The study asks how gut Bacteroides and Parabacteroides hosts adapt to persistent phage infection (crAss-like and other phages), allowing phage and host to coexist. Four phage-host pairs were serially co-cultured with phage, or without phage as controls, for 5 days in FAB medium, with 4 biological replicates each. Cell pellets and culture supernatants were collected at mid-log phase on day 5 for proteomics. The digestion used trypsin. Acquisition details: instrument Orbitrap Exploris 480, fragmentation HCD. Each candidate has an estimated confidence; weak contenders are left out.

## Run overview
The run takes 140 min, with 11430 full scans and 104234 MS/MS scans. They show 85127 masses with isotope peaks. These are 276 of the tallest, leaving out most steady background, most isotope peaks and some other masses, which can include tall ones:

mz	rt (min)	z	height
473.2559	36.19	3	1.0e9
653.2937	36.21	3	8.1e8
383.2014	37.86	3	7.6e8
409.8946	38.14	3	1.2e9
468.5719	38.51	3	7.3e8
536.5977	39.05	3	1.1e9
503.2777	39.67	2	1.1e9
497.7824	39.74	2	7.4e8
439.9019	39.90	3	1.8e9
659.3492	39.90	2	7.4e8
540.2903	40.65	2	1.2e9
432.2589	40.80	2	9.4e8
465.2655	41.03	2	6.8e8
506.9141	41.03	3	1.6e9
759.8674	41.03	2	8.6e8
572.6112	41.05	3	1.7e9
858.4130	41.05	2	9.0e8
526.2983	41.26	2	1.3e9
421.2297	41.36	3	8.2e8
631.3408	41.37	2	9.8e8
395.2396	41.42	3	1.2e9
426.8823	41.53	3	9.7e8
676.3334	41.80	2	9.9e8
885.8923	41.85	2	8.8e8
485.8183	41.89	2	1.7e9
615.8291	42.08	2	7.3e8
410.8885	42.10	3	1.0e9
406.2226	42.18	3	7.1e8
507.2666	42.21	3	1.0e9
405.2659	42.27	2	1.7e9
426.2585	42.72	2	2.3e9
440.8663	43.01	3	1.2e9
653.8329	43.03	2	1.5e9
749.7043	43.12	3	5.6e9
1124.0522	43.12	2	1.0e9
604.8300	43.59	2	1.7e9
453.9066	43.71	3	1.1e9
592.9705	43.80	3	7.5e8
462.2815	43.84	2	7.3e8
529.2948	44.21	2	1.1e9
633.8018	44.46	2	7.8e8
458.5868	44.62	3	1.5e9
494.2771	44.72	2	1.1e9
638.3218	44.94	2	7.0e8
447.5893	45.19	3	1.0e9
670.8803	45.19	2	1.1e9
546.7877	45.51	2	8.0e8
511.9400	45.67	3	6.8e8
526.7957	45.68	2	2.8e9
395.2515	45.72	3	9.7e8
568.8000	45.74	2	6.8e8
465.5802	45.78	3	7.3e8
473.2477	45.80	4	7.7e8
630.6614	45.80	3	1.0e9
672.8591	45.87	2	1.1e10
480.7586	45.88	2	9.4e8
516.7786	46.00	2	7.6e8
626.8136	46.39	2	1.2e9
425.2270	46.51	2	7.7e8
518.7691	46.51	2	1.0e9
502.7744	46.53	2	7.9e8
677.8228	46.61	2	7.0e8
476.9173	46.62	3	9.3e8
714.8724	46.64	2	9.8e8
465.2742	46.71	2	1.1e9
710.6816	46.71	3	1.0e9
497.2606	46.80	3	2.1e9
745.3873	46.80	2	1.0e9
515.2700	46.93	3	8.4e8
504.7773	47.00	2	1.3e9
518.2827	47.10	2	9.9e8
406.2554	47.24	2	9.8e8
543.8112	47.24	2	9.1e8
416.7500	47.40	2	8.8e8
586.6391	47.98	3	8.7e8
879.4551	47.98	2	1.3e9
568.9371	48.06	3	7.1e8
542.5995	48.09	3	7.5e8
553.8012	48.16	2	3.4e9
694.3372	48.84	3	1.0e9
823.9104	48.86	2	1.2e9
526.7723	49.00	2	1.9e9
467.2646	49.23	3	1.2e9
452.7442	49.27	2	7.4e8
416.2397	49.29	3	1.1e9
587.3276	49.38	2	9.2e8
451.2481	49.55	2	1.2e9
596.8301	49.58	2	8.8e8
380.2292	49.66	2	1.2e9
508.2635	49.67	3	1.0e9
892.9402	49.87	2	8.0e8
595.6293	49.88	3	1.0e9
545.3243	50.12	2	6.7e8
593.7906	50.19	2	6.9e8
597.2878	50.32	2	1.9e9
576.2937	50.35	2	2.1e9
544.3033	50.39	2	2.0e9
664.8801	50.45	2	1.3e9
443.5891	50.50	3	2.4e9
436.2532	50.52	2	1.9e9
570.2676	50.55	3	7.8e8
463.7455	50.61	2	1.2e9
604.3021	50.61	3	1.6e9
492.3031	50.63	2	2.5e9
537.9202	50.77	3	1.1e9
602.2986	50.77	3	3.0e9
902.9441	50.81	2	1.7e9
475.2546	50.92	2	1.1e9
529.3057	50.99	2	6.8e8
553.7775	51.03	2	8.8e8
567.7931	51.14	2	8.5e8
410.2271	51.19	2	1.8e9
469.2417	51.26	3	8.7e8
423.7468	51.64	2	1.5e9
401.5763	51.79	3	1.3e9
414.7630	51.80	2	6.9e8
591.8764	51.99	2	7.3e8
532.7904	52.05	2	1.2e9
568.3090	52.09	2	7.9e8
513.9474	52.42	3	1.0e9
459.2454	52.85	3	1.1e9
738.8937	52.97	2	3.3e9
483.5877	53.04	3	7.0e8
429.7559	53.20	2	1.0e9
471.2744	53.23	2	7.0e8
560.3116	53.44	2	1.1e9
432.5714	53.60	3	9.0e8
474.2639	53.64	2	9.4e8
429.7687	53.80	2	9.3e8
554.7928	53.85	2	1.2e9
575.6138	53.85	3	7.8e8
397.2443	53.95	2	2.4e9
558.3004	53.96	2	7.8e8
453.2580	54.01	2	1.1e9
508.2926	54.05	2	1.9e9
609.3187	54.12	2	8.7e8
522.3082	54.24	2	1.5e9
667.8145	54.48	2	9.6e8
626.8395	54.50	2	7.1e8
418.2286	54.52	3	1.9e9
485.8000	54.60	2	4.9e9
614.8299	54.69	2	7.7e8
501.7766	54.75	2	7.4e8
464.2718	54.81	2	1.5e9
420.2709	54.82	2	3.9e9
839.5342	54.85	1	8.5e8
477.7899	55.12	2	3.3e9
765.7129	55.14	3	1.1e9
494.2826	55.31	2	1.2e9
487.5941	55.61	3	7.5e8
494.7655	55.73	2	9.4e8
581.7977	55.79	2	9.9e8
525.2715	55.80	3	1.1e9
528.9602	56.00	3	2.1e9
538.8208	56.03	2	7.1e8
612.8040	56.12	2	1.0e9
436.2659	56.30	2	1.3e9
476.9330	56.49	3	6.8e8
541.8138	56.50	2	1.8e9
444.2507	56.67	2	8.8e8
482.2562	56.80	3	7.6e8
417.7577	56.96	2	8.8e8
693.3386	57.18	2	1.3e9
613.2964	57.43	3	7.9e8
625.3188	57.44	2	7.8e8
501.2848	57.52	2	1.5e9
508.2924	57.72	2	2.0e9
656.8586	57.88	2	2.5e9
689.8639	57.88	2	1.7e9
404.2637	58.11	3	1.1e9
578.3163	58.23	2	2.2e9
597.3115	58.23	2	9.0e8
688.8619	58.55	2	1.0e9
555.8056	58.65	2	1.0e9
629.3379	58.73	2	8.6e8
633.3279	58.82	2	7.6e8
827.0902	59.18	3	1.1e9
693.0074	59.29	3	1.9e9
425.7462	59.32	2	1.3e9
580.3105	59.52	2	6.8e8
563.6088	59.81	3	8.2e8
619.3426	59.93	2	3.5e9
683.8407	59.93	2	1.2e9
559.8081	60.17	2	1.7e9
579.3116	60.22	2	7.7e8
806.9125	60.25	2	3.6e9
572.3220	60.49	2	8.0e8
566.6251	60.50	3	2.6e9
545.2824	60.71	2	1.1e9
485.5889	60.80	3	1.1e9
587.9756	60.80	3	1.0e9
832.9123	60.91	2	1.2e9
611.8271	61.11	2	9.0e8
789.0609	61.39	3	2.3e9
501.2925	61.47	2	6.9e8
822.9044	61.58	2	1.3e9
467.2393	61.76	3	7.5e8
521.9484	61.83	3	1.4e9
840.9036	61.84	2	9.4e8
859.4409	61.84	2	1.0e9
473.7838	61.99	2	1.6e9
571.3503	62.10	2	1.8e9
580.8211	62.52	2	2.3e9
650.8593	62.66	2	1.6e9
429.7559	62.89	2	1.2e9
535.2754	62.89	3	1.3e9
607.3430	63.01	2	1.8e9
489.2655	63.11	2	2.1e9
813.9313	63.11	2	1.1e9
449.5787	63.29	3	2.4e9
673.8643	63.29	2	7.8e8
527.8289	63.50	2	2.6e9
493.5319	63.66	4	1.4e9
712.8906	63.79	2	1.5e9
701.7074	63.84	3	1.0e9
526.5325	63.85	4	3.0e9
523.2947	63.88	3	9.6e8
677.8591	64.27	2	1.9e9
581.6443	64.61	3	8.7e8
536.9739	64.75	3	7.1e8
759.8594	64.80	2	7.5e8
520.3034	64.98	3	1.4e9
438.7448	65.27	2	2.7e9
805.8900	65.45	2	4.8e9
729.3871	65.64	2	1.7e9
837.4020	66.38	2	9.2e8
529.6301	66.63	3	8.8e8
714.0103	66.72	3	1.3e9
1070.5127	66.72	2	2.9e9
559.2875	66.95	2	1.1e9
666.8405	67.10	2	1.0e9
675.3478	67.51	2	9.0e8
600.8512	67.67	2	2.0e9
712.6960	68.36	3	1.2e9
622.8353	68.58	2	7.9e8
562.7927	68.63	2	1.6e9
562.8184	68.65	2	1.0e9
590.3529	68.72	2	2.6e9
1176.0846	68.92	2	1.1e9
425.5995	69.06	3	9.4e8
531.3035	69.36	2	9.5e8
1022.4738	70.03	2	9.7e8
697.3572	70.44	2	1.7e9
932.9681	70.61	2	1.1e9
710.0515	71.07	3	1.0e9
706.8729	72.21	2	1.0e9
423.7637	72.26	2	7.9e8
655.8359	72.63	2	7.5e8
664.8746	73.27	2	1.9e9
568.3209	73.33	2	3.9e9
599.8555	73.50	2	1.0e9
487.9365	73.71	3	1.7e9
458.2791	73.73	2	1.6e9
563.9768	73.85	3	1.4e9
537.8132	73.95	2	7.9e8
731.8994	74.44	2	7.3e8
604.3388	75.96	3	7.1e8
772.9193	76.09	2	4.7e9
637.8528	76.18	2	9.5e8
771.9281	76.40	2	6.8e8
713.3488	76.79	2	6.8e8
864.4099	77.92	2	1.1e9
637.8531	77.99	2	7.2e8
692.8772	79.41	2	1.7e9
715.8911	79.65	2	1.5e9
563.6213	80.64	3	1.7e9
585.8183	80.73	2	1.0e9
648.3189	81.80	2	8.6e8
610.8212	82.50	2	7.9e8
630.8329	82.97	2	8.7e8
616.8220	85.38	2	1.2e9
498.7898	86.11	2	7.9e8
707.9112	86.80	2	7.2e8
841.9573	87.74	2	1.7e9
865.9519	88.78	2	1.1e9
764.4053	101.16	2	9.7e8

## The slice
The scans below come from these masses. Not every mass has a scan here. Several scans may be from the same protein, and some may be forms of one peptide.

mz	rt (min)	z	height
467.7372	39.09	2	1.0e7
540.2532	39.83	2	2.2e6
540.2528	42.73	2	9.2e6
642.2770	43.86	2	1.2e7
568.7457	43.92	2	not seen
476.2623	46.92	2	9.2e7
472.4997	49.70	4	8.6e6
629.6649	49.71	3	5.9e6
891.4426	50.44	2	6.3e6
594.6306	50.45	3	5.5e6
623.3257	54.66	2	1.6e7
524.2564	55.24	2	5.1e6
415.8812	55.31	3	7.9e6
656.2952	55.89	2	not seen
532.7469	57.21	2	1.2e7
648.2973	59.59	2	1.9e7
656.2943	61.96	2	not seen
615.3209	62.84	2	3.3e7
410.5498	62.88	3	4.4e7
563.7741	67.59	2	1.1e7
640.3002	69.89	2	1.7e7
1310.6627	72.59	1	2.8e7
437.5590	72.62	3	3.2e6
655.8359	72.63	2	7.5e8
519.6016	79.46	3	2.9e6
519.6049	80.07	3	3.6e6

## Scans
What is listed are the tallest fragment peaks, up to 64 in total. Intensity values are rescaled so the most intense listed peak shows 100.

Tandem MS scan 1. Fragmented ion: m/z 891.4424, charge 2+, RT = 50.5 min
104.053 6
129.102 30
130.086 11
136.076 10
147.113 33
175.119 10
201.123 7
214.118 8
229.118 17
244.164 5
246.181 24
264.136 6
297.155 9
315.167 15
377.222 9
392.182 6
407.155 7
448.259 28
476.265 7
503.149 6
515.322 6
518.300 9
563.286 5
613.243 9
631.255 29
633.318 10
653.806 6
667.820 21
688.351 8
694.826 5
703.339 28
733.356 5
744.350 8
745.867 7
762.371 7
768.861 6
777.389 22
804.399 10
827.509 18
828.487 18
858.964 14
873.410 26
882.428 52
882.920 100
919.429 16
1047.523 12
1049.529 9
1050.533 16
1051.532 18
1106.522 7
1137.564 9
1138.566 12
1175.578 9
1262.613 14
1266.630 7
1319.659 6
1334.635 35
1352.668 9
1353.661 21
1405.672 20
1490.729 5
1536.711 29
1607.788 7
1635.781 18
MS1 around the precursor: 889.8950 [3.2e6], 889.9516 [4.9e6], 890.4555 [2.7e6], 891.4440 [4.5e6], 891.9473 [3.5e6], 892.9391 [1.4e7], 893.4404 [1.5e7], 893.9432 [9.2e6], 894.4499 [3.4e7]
Sequences that fit:
- VEYASGTRQNLDAMVK (prob. 99%)
Protein: Acyl-CoA dehydrogenase (mmgC, A0A6N2VPT5, Bacteroides intestinalis)
Fragment annotation: y1 (147.113); y2 (246.181); y3 (377.222); y4 (448.259); y5 (563.286); y14++ (777.389); b2 (229.118); b3 (392.182); b10 (1106.522); b12 (1334.635); b12++ (667.820); b13 (1405.672); b13++ (703.339); b14 (1536.711); b14++ (768.861); b15 (1635.781); y1-H2O (129.102); y1-NH3 (130.086); b13-NH3++ (694.826); a2 (201.123); a15 (1607.788); imm M (104.053); imm Y (136.076)

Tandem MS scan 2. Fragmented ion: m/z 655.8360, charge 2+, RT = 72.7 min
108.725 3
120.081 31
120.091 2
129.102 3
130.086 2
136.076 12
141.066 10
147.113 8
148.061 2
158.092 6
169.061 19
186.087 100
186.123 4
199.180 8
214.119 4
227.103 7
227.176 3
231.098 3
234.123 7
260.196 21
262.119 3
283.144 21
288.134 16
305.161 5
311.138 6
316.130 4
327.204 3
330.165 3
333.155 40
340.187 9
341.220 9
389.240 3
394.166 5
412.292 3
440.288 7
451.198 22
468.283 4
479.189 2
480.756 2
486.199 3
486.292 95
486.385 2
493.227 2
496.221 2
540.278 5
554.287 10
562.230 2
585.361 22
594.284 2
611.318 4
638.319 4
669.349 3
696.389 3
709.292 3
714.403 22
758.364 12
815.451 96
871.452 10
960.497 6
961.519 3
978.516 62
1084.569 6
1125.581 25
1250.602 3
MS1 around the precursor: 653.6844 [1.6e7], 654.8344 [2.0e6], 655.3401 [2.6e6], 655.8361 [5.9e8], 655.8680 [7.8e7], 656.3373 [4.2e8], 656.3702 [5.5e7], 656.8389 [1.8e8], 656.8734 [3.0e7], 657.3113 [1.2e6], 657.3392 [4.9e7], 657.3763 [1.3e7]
Sequences that fit:
- ANFYTEVPELK (prob. 99%)
Protein: Acyl-CoA dehydrogenase (mmgC, A0A6N2VPT5, Bacteroides intestinalis)
Fragment annotation: y1 (147.113); y2 (260.196); y3 (389.240); y4 (486.292); y5 (585.361); y6 (714.403); y7 (815.451); y8 (978.516); y9 (1125.581); b2 (186.087); b3 (333.155); b4 (496.221); y1-H2O (129.102); y1-NH3 (130.086); y4-H2O (468.283); y6-H2O (696.389); y8-H2O (960.497); y8-H2O++ (480.756); y9-H2O++ (554.287); b2-NH3 (169.061); b3-NH3 (316.130); b4-NH3 (479.189); a2 (158.092); a3 (305.161); int PE (227.103); int TE (231.098); int NF-CO (234.123); int NF (262.119); int FY-CO (283.144); int FY (311.138); int TEV (330.165); int PEL (340.187); int YTEV (493.227); imm F (120.081); imm Y (136.076)

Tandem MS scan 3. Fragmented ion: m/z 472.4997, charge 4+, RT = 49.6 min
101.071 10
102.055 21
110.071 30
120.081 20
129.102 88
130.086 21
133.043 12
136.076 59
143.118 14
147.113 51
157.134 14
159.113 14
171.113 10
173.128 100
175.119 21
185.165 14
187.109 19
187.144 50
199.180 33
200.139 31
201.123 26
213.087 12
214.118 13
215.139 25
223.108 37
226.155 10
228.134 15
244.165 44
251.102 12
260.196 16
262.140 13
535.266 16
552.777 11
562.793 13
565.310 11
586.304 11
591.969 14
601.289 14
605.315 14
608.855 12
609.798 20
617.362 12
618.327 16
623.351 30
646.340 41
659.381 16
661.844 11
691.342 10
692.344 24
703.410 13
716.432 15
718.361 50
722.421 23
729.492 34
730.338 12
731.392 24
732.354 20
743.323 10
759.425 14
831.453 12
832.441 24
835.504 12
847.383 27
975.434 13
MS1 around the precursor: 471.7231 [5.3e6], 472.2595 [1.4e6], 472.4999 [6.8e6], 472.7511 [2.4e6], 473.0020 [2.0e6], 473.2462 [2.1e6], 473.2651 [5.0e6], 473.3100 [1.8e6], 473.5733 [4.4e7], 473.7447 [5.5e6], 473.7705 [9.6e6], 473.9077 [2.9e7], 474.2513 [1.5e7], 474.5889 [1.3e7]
Sequences that fit:
- LGIHGSPTC(cam)ELVYKNAK (prob. 99%)
Protein: Acyl-CoA dehydrogenase (mmgC, A0A6N2VPT5, Bacteroides intestinalis)
Fragment annotation: y1 (147.113); y5 (623.351); y6 (722.421); y7 (835.504); y9++ (562.793); y11++ (661.844); y14+++ (535.266); y16+++ (591.969); b2 (171.113); b6 (565.310); y1-H2O (129.102); y1-NH3 (130.086); y2-H2O (200.139); y2-NH3 (201.123); a2 (143.118); imm E (102.055); imm H (110.071); imm C(cam) (133.043); imm Y (136.076)

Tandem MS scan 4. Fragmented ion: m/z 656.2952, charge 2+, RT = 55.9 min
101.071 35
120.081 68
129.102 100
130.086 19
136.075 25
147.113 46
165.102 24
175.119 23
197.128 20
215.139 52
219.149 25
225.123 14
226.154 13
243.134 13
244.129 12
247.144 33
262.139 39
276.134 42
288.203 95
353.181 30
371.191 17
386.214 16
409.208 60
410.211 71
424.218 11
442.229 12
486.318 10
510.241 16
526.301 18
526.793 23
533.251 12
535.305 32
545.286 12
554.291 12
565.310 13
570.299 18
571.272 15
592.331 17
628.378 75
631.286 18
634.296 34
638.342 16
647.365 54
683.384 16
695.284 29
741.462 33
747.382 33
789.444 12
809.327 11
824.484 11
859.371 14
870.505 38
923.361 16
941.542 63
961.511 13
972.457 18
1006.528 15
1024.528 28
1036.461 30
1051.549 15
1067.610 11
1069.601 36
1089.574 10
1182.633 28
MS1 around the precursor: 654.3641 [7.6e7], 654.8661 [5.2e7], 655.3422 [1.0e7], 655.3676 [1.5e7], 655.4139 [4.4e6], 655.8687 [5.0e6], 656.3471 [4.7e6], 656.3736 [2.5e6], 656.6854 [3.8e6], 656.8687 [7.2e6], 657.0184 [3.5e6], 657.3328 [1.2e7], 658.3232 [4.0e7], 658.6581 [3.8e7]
Sequences that fit:
- FQLNNPM(ox)M(ox)ER (prob. 90%)
Protein: Acyl-CoA dehydrogenase (mmgC, A0A6N2VPT5, Bacteroides intestinalis)
Fragment annotation: y1 (175.119); y5 (695.284); y6 (809.327); y7 (923.361); y8 (1036.461); b2 (276.134); y5-CH4SO (631.286); y7-CH4SO (859.371); y8-CH4SO (972.457); imm Q (101.071); imm F (120.081)
Probably co-isolated: EIQAELPKDLR, 2+, precursor 656.37. Ions: b2 (243.134); y2 (288.203); b3 (371.191); b4 (442.229); b5 (571.272); y5 (628.378); y6 (741.462); y7 (870.505); y8 (941.542); b9 (1024.528); y9 (1069.601)

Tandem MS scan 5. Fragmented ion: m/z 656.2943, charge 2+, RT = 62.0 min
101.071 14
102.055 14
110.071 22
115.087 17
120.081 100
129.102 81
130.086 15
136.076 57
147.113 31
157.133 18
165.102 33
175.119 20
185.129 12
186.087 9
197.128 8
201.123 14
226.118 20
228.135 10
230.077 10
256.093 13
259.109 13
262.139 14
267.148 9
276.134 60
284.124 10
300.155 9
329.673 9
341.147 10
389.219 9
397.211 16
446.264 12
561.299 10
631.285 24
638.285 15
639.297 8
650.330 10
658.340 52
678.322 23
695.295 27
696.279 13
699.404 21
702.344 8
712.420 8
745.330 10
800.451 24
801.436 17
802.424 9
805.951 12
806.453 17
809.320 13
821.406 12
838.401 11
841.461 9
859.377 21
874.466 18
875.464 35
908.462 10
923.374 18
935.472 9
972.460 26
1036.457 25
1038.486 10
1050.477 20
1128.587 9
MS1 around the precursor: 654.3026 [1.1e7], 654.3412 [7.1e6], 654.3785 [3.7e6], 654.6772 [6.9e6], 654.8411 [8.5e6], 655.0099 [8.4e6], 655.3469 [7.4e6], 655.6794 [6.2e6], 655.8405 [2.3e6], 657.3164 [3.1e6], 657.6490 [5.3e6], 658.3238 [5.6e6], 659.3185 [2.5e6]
Same precursor as scan 4, but 6 min later. Shared peaks include scan 4's b2, y1, y7 and y8.
Sequences that fit:
- FQLNNPM(ox)M(ox)ER (prob. 99%)
Protein: Acyl-CoA dehydrogenase (mmgC, A0A6N2VPT5, Bacteroides intestinalis)
Fragment annotation: y1 (175.119); y7 (923.374); y8 (1036.457); b2 (276.134); b3 (389.219); y5-CH4SO (631.285); y6-CH4SO (745.330); y7-CH4SO (859.377); y8-CH4SO (972.460); b2-NH3 (259.109); imm Q (101.071); imm E (102.055); imm F (120.081)

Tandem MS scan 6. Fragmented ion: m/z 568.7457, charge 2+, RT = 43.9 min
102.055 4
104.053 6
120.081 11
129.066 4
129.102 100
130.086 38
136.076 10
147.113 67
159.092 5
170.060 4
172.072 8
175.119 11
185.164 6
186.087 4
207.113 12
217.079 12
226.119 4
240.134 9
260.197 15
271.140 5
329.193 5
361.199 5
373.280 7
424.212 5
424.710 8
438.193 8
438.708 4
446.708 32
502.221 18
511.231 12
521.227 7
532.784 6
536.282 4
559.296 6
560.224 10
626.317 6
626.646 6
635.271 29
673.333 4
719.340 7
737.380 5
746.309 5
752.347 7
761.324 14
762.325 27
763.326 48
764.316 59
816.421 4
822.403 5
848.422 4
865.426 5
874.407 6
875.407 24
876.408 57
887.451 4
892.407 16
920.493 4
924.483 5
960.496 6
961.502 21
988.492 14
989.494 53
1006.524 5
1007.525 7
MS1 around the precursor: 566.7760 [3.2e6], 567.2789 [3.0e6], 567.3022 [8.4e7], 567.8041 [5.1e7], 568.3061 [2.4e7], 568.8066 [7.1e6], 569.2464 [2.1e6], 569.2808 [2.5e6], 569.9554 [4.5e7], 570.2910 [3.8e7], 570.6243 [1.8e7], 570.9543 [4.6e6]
Sequences that fit:
- DEKENC(cam)WR (prob. 99%)
Protein: Acyl-CoA dehydrogenase (mmgC, A0A6N2VPT5, Bacteroides intestinalis)
Fragment annotation: y1 (175.119); y2 (361.199); y3 (521.227); y4 (635.271); y5 (764.316); y6 (892.407); y6++ (446.708); y7++ (511.231); b4 (502.221); y5-H2O (746.309); y6-H2O (874.407); y6-NH3++ (438.193); a2 (217.079); precursor-NH3++ (560.224); imm E (102.055); imm W (159.092)

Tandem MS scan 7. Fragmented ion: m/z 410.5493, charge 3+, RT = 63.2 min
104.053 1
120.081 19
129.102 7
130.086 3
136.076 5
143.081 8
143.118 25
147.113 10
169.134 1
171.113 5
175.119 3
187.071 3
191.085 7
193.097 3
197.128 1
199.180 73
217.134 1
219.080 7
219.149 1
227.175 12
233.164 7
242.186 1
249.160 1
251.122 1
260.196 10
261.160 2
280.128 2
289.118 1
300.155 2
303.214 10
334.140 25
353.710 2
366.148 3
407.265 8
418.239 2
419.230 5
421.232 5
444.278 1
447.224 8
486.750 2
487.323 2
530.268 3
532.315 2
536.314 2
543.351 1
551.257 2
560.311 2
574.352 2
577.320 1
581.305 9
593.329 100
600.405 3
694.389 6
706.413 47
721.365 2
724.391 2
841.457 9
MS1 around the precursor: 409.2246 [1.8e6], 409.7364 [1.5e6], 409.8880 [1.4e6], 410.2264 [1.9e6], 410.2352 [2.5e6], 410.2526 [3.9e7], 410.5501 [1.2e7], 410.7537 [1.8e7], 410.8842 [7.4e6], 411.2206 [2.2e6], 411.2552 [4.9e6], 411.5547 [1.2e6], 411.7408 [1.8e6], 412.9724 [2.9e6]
Sequences that fit:
- GLSMFIYDKR (prob. 99%)
Protein: Acyl-CoA dehydrogenase (mmgC, A0A6N2VPT5, Bacteroides intestinalis)
Fragment annotation: y1 (175.119); y2 (303.214); y3 (418.239); y4 (581.305); y5 (694.389); y6 (841.457); y6++ (421.232); y7++ (486.750); y8++ (530.268); b2 (171.113); a2 (143.118); int SMF (366.148); imm M (104.053); imm F (120.081); imm Y (136.076)
Probably co-isolated: ILGEFLK, 2+, precursor 410.25. Ions: y1 (147.113); b2 (227.175); y2 (260.196); y3 (407.265); b5 (560.311); y5 (593.329); y6 (706.413)

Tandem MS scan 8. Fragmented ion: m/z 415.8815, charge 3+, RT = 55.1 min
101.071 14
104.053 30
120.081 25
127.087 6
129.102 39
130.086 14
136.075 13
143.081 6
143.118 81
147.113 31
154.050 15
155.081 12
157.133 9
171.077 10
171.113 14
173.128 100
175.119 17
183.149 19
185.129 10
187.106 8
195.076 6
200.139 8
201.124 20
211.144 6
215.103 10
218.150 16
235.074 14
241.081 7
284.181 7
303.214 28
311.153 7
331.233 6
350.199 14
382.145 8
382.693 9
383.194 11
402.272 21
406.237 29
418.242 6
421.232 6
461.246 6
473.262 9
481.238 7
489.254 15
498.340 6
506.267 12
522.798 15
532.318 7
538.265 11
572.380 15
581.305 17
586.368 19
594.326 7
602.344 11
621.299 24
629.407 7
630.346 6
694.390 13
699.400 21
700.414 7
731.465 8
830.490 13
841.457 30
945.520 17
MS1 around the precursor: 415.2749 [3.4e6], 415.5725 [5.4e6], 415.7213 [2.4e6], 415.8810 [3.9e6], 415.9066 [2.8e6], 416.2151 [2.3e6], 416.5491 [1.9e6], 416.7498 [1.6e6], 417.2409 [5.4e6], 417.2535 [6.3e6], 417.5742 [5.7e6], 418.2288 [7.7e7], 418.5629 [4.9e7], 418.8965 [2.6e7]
Compared with scan 7, the neutral mass is about 16.00 Da heavier. The peaks in common include scan 7's b2, y1, y2, y3, y4, y5, y6 and y6++. Moved by the same mass, divided by the ion's charge: that scan's y8++ to 538.265.
Sequences that fit:
- GLSM(ox)FIYDKR (prob. 99%)
Protein: Acyl-CoA dehydrogenase (mmgC, A0A6N2VPT5, Bacteroides intestinalis)
Fragment annotation: y1 (175.119); y2 (303.214); y3 (418.242); y4 (581.305); y5 (694.390); y6 (841.457); y6++ (421.232); y8++ (538.265); b2 (171.113); y8-CH4SO++ (506.267); a2 (143.118); int SM(ox)F (382.145); imm M (104.053); imm F (120.081); imm Y (136.075)

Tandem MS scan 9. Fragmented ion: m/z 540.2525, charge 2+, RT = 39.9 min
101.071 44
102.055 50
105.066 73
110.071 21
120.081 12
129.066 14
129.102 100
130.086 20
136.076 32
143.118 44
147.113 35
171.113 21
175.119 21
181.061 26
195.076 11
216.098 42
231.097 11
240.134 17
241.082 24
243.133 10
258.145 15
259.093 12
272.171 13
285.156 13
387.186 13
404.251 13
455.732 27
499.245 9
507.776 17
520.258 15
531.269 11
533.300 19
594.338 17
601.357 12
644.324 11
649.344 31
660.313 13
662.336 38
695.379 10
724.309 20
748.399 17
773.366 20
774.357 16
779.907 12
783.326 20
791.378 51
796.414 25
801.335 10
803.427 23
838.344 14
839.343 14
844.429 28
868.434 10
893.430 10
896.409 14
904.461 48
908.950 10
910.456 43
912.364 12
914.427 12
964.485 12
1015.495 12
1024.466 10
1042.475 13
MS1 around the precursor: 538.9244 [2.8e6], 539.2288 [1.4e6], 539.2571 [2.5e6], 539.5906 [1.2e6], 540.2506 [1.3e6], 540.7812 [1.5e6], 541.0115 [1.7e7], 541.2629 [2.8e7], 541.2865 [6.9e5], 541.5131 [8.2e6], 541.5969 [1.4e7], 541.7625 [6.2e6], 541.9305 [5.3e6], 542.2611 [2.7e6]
Sequences that fit:
- AGLNGM(ox)TM(ox)PR (prob. 90%)
Protein: Acyl-CoA dehydrogenase (mmgC, A0A6N2VPT5, Bacteroides intestinalis)
Fragment annotation: y1 (175.119); y2 (272.171); y4 (520.258); y6 (724.309); y7 (838.344); b2 (129.066); y6-CH4SO (660.313); y7-CH4SO (774.357); a2 (101.071); y7 M+1 (839.343)
Probably co-isolated: AVNFTMNRK, 2+, precursor 540.78. Ions: y1 (147.113); b2 (171.113); b3 (285.156); y5 (649.344); y6 (796.414); y7 (910.456)

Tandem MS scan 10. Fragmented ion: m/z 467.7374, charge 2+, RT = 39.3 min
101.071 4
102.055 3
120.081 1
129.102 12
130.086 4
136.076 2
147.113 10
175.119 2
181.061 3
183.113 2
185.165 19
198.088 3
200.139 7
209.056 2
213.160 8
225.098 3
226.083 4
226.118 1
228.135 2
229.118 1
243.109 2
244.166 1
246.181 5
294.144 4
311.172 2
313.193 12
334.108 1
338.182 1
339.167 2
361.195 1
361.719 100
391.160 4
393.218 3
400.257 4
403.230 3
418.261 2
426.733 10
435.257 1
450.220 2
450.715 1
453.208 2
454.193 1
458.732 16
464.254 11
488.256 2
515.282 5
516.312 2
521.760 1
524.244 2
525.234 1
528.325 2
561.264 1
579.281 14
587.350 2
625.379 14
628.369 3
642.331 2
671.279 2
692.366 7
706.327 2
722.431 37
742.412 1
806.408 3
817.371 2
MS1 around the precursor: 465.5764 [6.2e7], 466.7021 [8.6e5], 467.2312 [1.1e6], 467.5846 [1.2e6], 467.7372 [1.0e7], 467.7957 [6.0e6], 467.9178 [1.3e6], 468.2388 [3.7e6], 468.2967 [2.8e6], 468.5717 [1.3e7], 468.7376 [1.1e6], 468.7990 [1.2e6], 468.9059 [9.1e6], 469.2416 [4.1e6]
Sequences that fit:
- QNLDAM(ox)VK (prob. 99%)
Protein: Acyl-CoA dehydrogenase (mmgC, A0A6N2VPT5, Bacteroides intestinalis)
Fragment annotation: y1 (147.113); y2 (246.181); y3 (393.218); y4 (464.254); y5 (579.281); y6 (692.366); y7 (806.408); b2 (243.109); y1-H2O (129.102); y1-NH3 (130.086); y4-CH4SO (400.257); y5-CH4SO (515.282); y6-CH4SO (628.369); y7-CH4SO (742.412); b2-H2O (225.098); b2-NH3 (226.083); b3-H2O (338.182); b3-NH3 (339.167); b4-H2O (453.208); b4-NH3 (454.193); b5-H2O (524.244); b5-NH3 (525.234); b6-H2O (671.279); a1 (101.071); precursor-H2O++ (458.732); int DAM(ox) (334.108)

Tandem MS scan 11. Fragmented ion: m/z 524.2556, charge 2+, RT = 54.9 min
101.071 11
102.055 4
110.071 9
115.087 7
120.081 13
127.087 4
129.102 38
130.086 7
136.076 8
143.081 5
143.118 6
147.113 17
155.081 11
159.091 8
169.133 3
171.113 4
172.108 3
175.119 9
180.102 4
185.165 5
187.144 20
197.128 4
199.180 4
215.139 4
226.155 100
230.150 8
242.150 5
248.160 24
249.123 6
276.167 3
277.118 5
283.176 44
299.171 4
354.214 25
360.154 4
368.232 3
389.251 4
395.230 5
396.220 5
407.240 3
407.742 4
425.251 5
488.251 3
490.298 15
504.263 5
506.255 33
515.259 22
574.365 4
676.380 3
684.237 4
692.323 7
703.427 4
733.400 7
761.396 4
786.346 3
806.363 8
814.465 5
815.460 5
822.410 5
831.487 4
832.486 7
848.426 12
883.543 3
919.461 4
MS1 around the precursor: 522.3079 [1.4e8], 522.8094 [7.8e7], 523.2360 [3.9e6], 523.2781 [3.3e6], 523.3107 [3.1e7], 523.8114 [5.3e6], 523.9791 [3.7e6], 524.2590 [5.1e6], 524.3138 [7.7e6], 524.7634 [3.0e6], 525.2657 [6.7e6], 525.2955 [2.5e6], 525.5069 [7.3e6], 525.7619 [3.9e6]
Compared with scan 9, this peptide measures about 31.99 Da lighter. Shared peaks include scan 9's y1. Moved by the same mass: scan 9's y6 to 692.323, y7 to 806.363.
Sequences that fit:
- AGLNGMTMPR (prob. 90%)
Protein: Acyl-CoA dehydrogenase (mmgC, A0A6N2VPT5, Bacteroides intestinalis)
Fragment annotation: y1 (175.119); y4 (504.263); y6 (692.323); y7 (806.363); y8 (919.461); b3 (242.150); a2 (101.071); precursor-H2O++ (515.259)

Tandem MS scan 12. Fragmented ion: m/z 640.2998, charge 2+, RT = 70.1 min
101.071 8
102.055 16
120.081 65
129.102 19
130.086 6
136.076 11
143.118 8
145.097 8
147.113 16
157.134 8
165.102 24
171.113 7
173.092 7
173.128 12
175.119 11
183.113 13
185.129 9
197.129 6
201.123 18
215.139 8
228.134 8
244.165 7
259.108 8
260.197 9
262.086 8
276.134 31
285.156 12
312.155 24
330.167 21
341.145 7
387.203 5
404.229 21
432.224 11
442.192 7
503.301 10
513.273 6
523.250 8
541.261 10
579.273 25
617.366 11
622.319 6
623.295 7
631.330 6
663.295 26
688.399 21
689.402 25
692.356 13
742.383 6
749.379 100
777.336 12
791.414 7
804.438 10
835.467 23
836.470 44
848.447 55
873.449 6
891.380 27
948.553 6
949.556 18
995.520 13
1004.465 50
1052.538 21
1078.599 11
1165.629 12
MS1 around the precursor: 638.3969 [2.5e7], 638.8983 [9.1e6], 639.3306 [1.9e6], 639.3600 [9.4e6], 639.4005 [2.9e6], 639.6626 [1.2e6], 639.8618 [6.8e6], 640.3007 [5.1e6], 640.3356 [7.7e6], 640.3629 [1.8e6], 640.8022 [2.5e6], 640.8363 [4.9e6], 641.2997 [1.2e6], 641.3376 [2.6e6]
Against scan 5, the neutral mass is about 31.99 Da lighter. The peaks in common include that scan's b2 and y1. Shifted by that mass: scan 5's y7 to 891.380, y8 to 1004.465.
Sequences that fit:
- FQLNNPMMER (prob. 99%)
Protein: Acyl-CoA dehydrogenase (mmgC, A0A6N2VPT5, Bacteroides intestinalis)
Fragment annotation: y1 (175.119); y5 (663.295); y6 (777.336); y7 (891.380); y8 (1004.465); b2 (276.134); b2-NH3 (259.108); imm Q (101.071); imm E (102.055); imm F (120.081)
Probably co-isolated: GGLGFVGISSETR, 2+, precursor 640.34. Ions: b3 (228.134); b4 (285.156); b5 (432.224); y5 (579.273); y6 (692.356); y7 (749.379); y8 (848.447); y9 (995.520); y10 (1052.538)

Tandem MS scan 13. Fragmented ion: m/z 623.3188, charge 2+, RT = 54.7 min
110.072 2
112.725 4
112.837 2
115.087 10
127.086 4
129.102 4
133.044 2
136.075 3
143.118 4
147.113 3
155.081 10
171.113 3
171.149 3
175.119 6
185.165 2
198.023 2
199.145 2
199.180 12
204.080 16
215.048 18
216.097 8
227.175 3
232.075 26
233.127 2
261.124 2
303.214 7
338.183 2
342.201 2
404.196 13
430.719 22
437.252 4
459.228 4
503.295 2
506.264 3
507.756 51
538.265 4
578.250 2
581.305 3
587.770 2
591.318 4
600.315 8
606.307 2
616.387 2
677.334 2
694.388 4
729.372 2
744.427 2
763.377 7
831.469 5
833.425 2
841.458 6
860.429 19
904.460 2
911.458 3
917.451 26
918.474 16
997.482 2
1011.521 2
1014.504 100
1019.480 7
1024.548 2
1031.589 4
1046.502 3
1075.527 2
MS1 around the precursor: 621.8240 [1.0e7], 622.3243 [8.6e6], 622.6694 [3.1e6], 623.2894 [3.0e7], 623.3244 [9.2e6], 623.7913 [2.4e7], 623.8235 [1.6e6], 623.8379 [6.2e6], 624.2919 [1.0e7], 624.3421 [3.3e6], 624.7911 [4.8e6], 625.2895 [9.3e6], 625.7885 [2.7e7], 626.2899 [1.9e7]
The same neutral mass as scan 8, in a different charge state and at about the same time. Shared peaks include that scan's b2, y1, y2, y4, y5, y6 and y8++.
Sequences that fit:
- GLSM(ox)FIYDKR (prob. 90%)
Protein: Acyl-CoA dehydrogenase (mmgC, A0A6N2VPT5, Bacteroides intestinalis)
Fragment annotation: y1 (175.119); y2 (303.214); y4 (581.305); y5 (694.388); y6 (841.458); y8 (1075.527); y8++ (538.265); b2 (171.113); y8-CH4SO (1011.521); y8-CH4SO++ (506.264); a2 (143.118); precursor-CH4SO++ (591.318); imm Y (136.075)
Probably co-isolated: LIDANTTIPC(cam)K, 2+, precursor 623.33. Ions: y1 (147.113); b2 (227.175); b3 (342.201); y3 (404.196); y8 (904.460); y9 (1019.480)

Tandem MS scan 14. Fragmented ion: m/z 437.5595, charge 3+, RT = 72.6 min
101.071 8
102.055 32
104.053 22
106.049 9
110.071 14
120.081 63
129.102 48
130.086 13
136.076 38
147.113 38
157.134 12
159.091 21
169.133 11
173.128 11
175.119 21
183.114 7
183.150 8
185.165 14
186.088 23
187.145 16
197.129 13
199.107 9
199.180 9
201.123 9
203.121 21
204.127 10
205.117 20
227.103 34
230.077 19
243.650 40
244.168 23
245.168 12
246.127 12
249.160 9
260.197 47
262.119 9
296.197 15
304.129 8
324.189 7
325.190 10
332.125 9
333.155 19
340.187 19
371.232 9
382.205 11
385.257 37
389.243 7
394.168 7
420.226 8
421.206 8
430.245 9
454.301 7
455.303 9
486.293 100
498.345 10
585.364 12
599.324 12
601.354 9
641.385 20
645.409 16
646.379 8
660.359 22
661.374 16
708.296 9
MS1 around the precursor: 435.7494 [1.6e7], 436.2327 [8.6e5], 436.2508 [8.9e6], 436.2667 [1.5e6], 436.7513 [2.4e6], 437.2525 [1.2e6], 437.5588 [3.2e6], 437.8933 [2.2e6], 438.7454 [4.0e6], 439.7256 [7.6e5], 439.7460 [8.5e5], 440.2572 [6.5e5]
The same neutral mass as scan 2, in a different charge state and at about the same time. Recurring here: scan 2's b2, b3, y1, y2, y3, y4 and y5.
Sequences that fit:
- ANFYTEVPELK (prob. 99%)
Protein: Acyl-CoA dehydrogenase (mmgC, A0A6N2VPT5, Bacteroides intestinalis)
Fragment annotation: y1 (147.113); y2 (260.197); y3 (389.243); y4 (486.293); y4++ (243.650); y5 (585.364); b2 (186.088); b3 (333.155); y1-H2O (129.102); y1-NH3 (130.086); y3-H2O (371.232); b6-H2O (708.296); int PEL (340.187); imm E (102.055); imm F (120.081); imm Y (136.076)

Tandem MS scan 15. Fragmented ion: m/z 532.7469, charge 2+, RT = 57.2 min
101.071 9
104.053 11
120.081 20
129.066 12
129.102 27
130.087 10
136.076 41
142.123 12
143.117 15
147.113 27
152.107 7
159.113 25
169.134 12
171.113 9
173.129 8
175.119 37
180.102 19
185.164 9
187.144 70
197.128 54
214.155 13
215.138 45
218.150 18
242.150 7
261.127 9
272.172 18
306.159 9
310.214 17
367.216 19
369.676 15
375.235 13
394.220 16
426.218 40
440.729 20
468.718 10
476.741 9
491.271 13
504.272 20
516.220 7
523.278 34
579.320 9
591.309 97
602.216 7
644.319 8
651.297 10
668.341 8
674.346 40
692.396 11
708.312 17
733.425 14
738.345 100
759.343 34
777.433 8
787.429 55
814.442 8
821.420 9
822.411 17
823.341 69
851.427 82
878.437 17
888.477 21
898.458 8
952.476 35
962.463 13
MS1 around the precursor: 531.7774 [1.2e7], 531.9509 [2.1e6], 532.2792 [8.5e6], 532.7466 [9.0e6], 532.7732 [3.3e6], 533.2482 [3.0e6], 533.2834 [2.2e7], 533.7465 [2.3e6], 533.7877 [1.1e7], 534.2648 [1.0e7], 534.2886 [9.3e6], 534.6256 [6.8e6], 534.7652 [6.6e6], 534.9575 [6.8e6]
Sequences that fit:
- AGLN(deam)GM(ox)TMPR (prob. 50%)
- AGLN(deam)GMTM(ox)PR (prob. 35%)
- other (prob. 15%)
Too few site-determining ions to place the modification firmly.
Protein: Acyl-CoA dehydrogenase (mmgC, A0A6N2VPT5, Bacteroides intestinalis), if the peptide is right
Fragment annotation (best match): y1 (175.119); y2 (272.172); y5 (651.297); y6 (708.312); y7 (823.341); y8++ (468.718); b2 (129.066); b3 (242.150); y6-CH4SO (644.319); y7-CH4SO (759.343); a2 (101.071); a3 (214.155); imm M (104.053)

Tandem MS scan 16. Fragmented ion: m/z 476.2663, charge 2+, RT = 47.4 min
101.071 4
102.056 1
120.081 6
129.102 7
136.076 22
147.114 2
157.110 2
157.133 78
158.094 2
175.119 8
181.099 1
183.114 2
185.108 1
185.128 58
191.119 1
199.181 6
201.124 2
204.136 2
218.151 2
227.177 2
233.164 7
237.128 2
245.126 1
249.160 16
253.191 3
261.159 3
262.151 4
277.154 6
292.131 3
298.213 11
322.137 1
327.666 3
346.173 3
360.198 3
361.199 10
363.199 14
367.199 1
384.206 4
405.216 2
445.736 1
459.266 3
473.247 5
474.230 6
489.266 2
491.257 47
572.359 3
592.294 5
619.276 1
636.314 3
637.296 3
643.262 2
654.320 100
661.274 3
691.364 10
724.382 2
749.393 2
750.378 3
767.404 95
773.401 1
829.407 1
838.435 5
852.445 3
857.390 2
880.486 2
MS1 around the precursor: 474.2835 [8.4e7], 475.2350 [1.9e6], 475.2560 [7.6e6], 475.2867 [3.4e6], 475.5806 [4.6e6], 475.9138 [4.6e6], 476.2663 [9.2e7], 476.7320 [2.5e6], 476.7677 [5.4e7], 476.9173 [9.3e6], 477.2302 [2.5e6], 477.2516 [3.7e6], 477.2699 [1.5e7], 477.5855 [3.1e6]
Sequences that fit:
- ALLYQTSR (prob. 99%)
Protein: Acyl-CoA dehydrogenase (mmgC, A0A6N2VPT5, Bacteroides intestinalis)
Fragment annotation: y1 (175.119); y2 (262.151); y3 (363.199); y4 (491.257); y5 (654.320); y5++ (327.666); y6 (767.404); y6++ (384.206); y7 (880.486); b2 (185.128); b3 (298.213); y1-NH3 (158.094); y2-NH3 (245.126); y3-NH3 (346.173); y4-H2O (473.247); y4-NH3 (474.230); y4-H2O++ (237.128); y5-H2O (636.314); y5-NH3 (637.296); y6-H2O (749.393); y6-NH3 (750.378); a2 (157.133); int LL-CO (199.181); int LL (227.177); int LY-CO (249.160); int LY (277.154); int YQ (292.131); int LYQ (405.216); imm Q (101.071); imm Y (136.076)
Probably co-isolated: RGDMNSPVLVGGAR, 3+, precursor 476.92. Ions: y4 (360.198); y5 (459.266); b6 (661.274); b8 (857.390)

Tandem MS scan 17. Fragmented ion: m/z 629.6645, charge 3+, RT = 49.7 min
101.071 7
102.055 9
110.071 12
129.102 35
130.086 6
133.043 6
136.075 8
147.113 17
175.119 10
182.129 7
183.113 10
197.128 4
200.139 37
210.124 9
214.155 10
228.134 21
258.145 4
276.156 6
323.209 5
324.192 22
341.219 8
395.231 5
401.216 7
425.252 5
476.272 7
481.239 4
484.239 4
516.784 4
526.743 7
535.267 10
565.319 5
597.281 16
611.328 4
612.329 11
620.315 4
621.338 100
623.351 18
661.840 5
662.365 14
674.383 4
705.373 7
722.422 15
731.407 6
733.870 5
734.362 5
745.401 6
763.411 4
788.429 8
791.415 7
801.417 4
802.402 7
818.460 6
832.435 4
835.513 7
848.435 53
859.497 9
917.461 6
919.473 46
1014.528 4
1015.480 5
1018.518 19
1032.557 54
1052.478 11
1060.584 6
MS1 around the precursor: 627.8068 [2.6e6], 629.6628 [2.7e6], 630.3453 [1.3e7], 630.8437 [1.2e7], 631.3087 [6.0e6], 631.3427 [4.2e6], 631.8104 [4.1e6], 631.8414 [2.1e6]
The same neutral mass as scan 3, at another charge and at about the same time. Recurring here: that scan's b6, y1, y5, y6, y7, y11++ and y14+++.
Sequences that fit:
- LGIHGSPTC(cam)ELVYKNAK (prob. 99%)
Protein: Acyl-CoA dehydrogenase (mmgC, A0A6N2VPT5, Bacteroides intestinalis)
Fragment annotation: y1 (147.113); y5 (623.351); y6 (722.422); y7 (835.513); y11++ (661.840); y13++ (733.870); y14++ (802.402); y14+++ (535.267); b6 (565.319); b7 (662.365); b8 (763.411); b10 (1052.478); b10++ (526.743); y1-H2O (129.102); y1-NH3 (130.086); y2-H2O (200.139); b8-H2O (745.401); imm E (102.055); imm H (110.071); imm C(cam) (133.043); imm Y (136.075)
Probably co-isolated: QVLAGESVTVEK, 2+, precursor 630.35. Ions: b2 (228.134); y2 (276.156); b3 (341.219); y4 (476.272); y7 (791.415); y8 (848.435); y9 (919.473); y10 (1032.557)

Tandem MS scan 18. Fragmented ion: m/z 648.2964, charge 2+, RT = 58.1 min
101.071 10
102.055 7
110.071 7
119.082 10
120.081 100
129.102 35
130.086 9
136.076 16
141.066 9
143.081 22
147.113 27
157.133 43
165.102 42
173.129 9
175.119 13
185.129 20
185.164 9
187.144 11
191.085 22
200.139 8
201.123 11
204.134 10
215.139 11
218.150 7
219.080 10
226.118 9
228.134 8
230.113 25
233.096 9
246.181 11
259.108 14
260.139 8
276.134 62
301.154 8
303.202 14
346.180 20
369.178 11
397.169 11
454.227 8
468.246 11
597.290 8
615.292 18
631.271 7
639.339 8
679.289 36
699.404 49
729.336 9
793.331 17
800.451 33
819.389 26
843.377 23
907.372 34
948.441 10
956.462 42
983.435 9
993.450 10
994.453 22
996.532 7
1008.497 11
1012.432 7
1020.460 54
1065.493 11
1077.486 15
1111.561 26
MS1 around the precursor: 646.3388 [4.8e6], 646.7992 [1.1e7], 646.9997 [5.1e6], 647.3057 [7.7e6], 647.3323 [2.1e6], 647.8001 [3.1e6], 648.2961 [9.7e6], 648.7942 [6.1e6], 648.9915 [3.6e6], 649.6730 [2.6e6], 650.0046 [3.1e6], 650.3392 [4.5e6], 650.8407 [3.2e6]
Against scan 5, this peptide measures about 16.00 Da lighter. The peaks in common include scan 5's b2 and y1. Shifted by that mass: scan 5's y7 to 907.372, y8 to 1020.460.
Sequences that fit:
- FQLNNPMM(ox)ER (prob. 55%)
- FQLNNPM(ox)MER (prob. 45%)
Too few site-determining ions to place the modification firmly.
Protein: Acyl-CoA dehydrogenase (mmgC, A0A6N2VPT5, Bacteroides intestinalis)
Fragment annotation (best match): y1 (175.119); y5 (679.289); y6 (793.331); y6++ (397.169); y7 (907.372); y8 (1020.460); b2 (276.134); y5-CH4SO (615.292); y6-CH4SO (729.336); y7-CH4SO (843.377); y8-CH4SO (956.462); b2-NH3 (259.108); imm Q (101.071); imm E (102.055); imm F (120.081)

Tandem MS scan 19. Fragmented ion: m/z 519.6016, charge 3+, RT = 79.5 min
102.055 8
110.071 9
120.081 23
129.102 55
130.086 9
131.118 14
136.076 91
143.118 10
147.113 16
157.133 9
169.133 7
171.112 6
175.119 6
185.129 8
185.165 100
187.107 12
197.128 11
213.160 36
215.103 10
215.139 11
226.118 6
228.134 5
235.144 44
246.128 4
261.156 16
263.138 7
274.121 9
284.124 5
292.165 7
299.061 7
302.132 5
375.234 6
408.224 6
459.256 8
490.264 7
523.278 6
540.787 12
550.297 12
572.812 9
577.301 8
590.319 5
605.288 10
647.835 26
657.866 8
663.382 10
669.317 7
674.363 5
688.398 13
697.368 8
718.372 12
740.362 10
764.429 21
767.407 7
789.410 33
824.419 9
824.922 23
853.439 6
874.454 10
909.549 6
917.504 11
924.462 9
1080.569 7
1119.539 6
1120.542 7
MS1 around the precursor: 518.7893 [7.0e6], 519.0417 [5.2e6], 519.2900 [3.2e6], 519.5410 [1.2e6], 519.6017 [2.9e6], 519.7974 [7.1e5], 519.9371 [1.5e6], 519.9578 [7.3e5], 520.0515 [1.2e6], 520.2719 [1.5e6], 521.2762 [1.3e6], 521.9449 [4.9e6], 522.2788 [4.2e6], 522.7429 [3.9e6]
Sequences that fit:
- YVDVYKALDDISR (prob. 99%)
Protein: Acyl-CoA dehydrogenase (mmgC, A0A6N2VPT5, Bacteroides intestinalis)
Fragment annotation: y1 (175.119); y3 (375.234); y4 (490.264); y5 (605.288); y6 (718.372); y7 (789.410); y8 (917.504); y8++ (459.256); y9 (1080.569); y9++ (540.787); y10++ (590.319); y11++ (647.835); y12++ (697.368); b2 (263.138); a2 (235.144); imm Y (136.076)

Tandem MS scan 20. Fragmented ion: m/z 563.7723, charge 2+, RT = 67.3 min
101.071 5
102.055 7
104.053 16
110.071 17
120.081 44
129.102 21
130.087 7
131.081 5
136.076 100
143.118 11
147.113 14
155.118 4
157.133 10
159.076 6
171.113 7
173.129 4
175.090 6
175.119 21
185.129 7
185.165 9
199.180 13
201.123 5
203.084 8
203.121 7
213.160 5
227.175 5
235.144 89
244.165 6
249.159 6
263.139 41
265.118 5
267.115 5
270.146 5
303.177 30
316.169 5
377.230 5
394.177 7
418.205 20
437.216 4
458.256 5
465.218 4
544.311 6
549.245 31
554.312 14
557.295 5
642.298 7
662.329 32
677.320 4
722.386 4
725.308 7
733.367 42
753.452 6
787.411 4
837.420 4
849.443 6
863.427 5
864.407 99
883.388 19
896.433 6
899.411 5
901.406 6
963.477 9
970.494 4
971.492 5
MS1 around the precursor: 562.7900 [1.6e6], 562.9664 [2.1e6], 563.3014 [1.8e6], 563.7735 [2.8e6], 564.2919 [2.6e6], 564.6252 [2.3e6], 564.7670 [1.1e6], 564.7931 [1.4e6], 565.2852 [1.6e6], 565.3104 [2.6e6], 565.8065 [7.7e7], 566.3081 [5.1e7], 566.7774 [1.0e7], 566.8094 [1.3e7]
Sequences that fit:
- YVMALMN(deam)GAR (prob. 99%)
Protein: Acyl-CoA dehydrogenase (mmgC, A0A6N2VPT5, Bacteroides intestinalis)
Fragment annotation: y1 (175.119); y3 (303.177); y4 (418.205); y5 (549.245); y6 (662.329); y7 (733.367); y8 (864.407); y9 (963.477); b2 (263.139); b3 (394.177); b4 (465.218); a2 (235.144); int AL-CO (157.133); int MA-CO (175.090); int AL (185.129); int MA (203.084); int MAL (316.169); imm M (104.053); imm Y (136.076)

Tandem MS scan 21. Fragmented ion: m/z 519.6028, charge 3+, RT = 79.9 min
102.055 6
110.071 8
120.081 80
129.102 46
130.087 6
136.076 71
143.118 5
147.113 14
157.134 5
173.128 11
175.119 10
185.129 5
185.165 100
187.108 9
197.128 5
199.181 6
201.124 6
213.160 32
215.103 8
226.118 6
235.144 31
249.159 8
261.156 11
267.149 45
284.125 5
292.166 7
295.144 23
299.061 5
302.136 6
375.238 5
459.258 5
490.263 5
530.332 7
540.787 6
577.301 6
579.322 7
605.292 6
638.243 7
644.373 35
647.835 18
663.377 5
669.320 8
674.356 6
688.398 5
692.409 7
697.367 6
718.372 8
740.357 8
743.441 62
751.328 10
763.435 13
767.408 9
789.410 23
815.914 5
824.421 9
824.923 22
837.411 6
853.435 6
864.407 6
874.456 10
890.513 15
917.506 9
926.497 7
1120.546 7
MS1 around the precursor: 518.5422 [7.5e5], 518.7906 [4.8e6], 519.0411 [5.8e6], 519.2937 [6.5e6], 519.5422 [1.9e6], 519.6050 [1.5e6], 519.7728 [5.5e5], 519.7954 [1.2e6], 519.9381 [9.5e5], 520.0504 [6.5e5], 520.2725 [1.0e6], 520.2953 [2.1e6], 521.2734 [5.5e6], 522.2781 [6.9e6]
Same precursor as scan 19 and at about the same time. Recurring here: scan 19's y5, y6, y7, y8, y8++, y9++, y11++ and y12++.
Sequences that fit:
- YVDVYKALDDISR (prob. 99%)
Protein: Acyl-CoA dehydrogenase (mmgC, A0A6N2VPT5, Bacteroides intestinalis)
Fragment annotation: y1 (175.119); y3 (375.238); y4 (490.263); y5 (605.292); y6 (718.372); y7 (789.410); y8 (917.506); y8++ (459.258); y9++ (540.787); y11++ (647.835); y12++ (697.367); a2 (235.144); imm Y (136.076)

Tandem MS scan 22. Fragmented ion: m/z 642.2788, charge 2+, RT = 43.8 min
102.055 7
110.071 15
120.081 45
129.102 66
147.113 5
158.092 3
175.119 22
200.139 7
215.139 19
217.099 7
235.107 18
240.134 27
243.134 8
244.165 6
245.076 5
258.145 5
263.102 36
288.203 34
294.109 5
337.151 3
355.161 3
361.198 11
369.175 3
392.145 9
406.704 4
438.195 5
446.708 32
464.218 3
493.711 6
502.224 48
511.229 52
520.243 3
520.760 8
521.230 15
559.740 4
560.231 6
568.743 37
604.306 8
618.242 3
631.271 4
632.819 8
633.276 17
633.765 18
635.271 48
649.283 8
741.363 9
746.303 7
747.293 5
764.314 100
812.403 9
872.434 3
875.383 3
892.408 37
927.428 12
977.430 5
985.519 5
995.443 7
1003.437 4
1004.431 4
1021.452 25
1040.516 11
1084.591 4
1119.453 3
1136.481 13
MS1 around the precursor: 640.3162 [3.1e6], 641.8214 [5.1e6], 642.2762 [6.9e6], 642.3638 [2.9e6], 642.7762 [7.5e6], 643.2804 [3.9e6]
Relative to scan 6, this peptide measures about 147.07 Da heavier. The peaks in common include that scan's y1, y2, y3, y4, y5, y6, y6++ and y7++. Moved by the same mass: scan 6's b4 to 649.283 (b5 here).
Sequences that fit:
- FDEKENC(cam)WR (prob. 99%)
Protein: Acyl-CoA dehydrogenase (mmgC, A0A6N2VPT5, Bacteroides intestinalis)
Fragment annotation: y1 (175.119); y2 (361.198); y3 (521.230); y4 (635.271); y5 (764.314); y6 (892.408); y6++ (446.708); y7 (1021.452); y7++ (511.229); y8 (1136.481); y8++ (568.743); b2 (263.102); b3 (392.145); b4 (520.243); b5 (649.283); y1-NH3 (158.092); y4-NH3 (618.242); y5-NH3 (747.293); y6-NH3 (875.383); y6-NH3++ (438.195); y7-H2O (1003.437); y7-NH3 (1004.431); y8-NH3 (1119.453); y8-H2O++ (559.740); y8-NH3++ (560.231); b5-H2O (631.271); b6-NH3 (746.303); a2 (235.107); precursor-H2O++ (633.276); precursor-NH3++ (633.765); int EK-H2O (240.134); int DE (245.076); int EK (258.145); imm E (102.055); imm F (120.081)

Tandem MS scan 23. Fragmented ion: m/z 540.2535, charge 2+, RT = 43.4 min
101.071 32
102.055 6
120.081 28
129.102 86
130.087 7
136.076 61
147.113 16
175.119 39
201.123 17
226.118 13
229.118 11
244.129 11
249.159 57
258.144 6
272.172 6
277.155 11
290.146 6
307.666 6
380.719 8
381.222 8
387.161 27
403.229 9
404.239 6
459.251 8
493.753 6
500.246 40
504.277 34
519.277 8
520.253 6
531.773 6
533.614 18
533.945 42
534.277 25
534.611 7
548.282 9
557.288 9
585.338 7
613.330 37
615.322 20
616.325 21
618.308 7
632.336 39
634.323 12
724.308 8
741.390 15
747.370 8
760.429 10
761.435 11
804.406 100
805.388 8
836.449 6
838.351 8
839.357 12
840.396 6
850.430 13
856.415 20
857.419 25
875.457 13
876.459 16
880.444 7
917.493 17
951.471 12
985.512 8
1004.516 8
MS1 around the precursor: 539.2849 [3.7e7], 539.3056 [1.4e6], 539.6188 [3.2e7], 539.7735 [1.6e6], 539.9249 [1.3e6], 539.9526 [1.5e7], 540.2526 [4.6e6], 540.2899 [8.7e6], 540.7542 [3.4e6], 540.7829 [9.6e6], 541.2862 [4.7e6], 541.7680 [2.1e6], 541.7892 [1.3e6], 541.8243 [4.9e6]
Same precursor as scan 9, but 3 min later. The peaks in common include scan 9's y1, y2, y4, y6 and y7.
Sequences that fit:
- AGLNGM(ox)TM(ox)PR (prob. 90%)
Protein: Acyl-CoA dehydrogenase (mmgC, A0A6N2VPT5, Bacteroides intestinalis)
Fragment annotation: y1 (175.119); y2 (272.172); y4 (520.253); y6 (724.308); y7 (838.351); a2 (101.071)
Probably co-isolated: RDDLLQDKQTLDR, 3+, precursor 539.28. Ions: y2 (290.146); b3 (387.161); y3 (403.229); b4 (500.246); y4 (504.277); b5 (613.330); y5 (632.336); b6 (741.390); y6 (760.429); b7 (856.415); y7 (875.457)

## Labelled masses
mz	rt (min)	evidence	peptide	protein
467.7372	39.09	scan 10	QNLDAM(ox)VK	mmgC
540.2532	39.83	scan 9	AGLNGM(ox)TM(ox)PR	mmgC
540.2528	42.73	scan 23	AGLNGM(ox)TM(ox)PR	mmgC
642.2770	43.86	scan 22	FDEKENC(cam)WR	mmgC
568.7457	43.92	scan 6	DEKENC(cam)WR	mmgC
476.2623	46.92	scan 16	ALLYQTSR	mmgC
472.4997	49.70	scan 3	LGIHGSPTC(cam)ELVYKNAK	mmgC
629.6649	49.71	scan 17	LGIHGSPTC(cam)ELVYKNAK	mmgC
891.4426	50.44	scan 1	VEYASGTRQNLDAMVK	mmgC
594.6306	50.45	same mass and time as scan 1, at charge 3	VEYASGTRQNLDAMVK	mmgC
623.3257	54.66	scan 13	GLSM(ox)FIYDKR	mmgC
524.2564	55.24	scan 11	AGLNGMTMPR	mmgC
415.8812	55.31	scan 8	GLSM(ox)FIYDKR	mmgC
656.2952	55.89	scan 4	FQLNNPM(ox)M(ox)ER	mmgC
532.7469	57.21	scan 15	AGLN(deam)GM(ox)TMPR (only a guess)	mmgC, if the peptide is right
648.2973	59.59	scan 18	FQLNNPMM(ox)ER (site uncertain)	mmgC
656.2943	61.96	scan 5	FQLNNPM(ox)M(ox)ER	mmgC
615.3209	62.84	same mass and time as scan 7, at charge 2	GLSMFIYDKR	mmgC
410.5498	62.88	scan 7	GLSMFIYDKR	mmgC
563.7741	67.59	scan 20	YVMALMN(deam)GAR	mmgC
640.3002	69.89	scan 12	FQLNNPMMER	mmgC
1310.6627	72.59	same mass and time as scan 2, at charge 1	ANFYTEVPELK	mmgC
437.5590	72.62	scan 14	ANFYTEVPELK	mmgC
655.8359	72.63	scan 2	ANFYTEVPELK	mmgC
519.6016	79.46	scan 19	YVDVYKALDDISR	mmgC
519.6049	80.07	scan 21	YVDVYKALDDISR	mmgC

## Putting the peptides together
- Scans 1, 2, 3, 4, 5, 6, 7, 8, 9, 10, 11, 12, 13, 14, 16, 17, 18, 19, 20, 21, 22 and 23: 12 peptides of Acyl-CoA dehydrogenase (mmgC, A0A6N2VPT5, Bacteroides intestinalis). These scans cover residues 2-22, 85-110, 193-201, 232-241, 254-270, 284-293 and 347-367 of its 568 residues. Scan 15 may belong here too.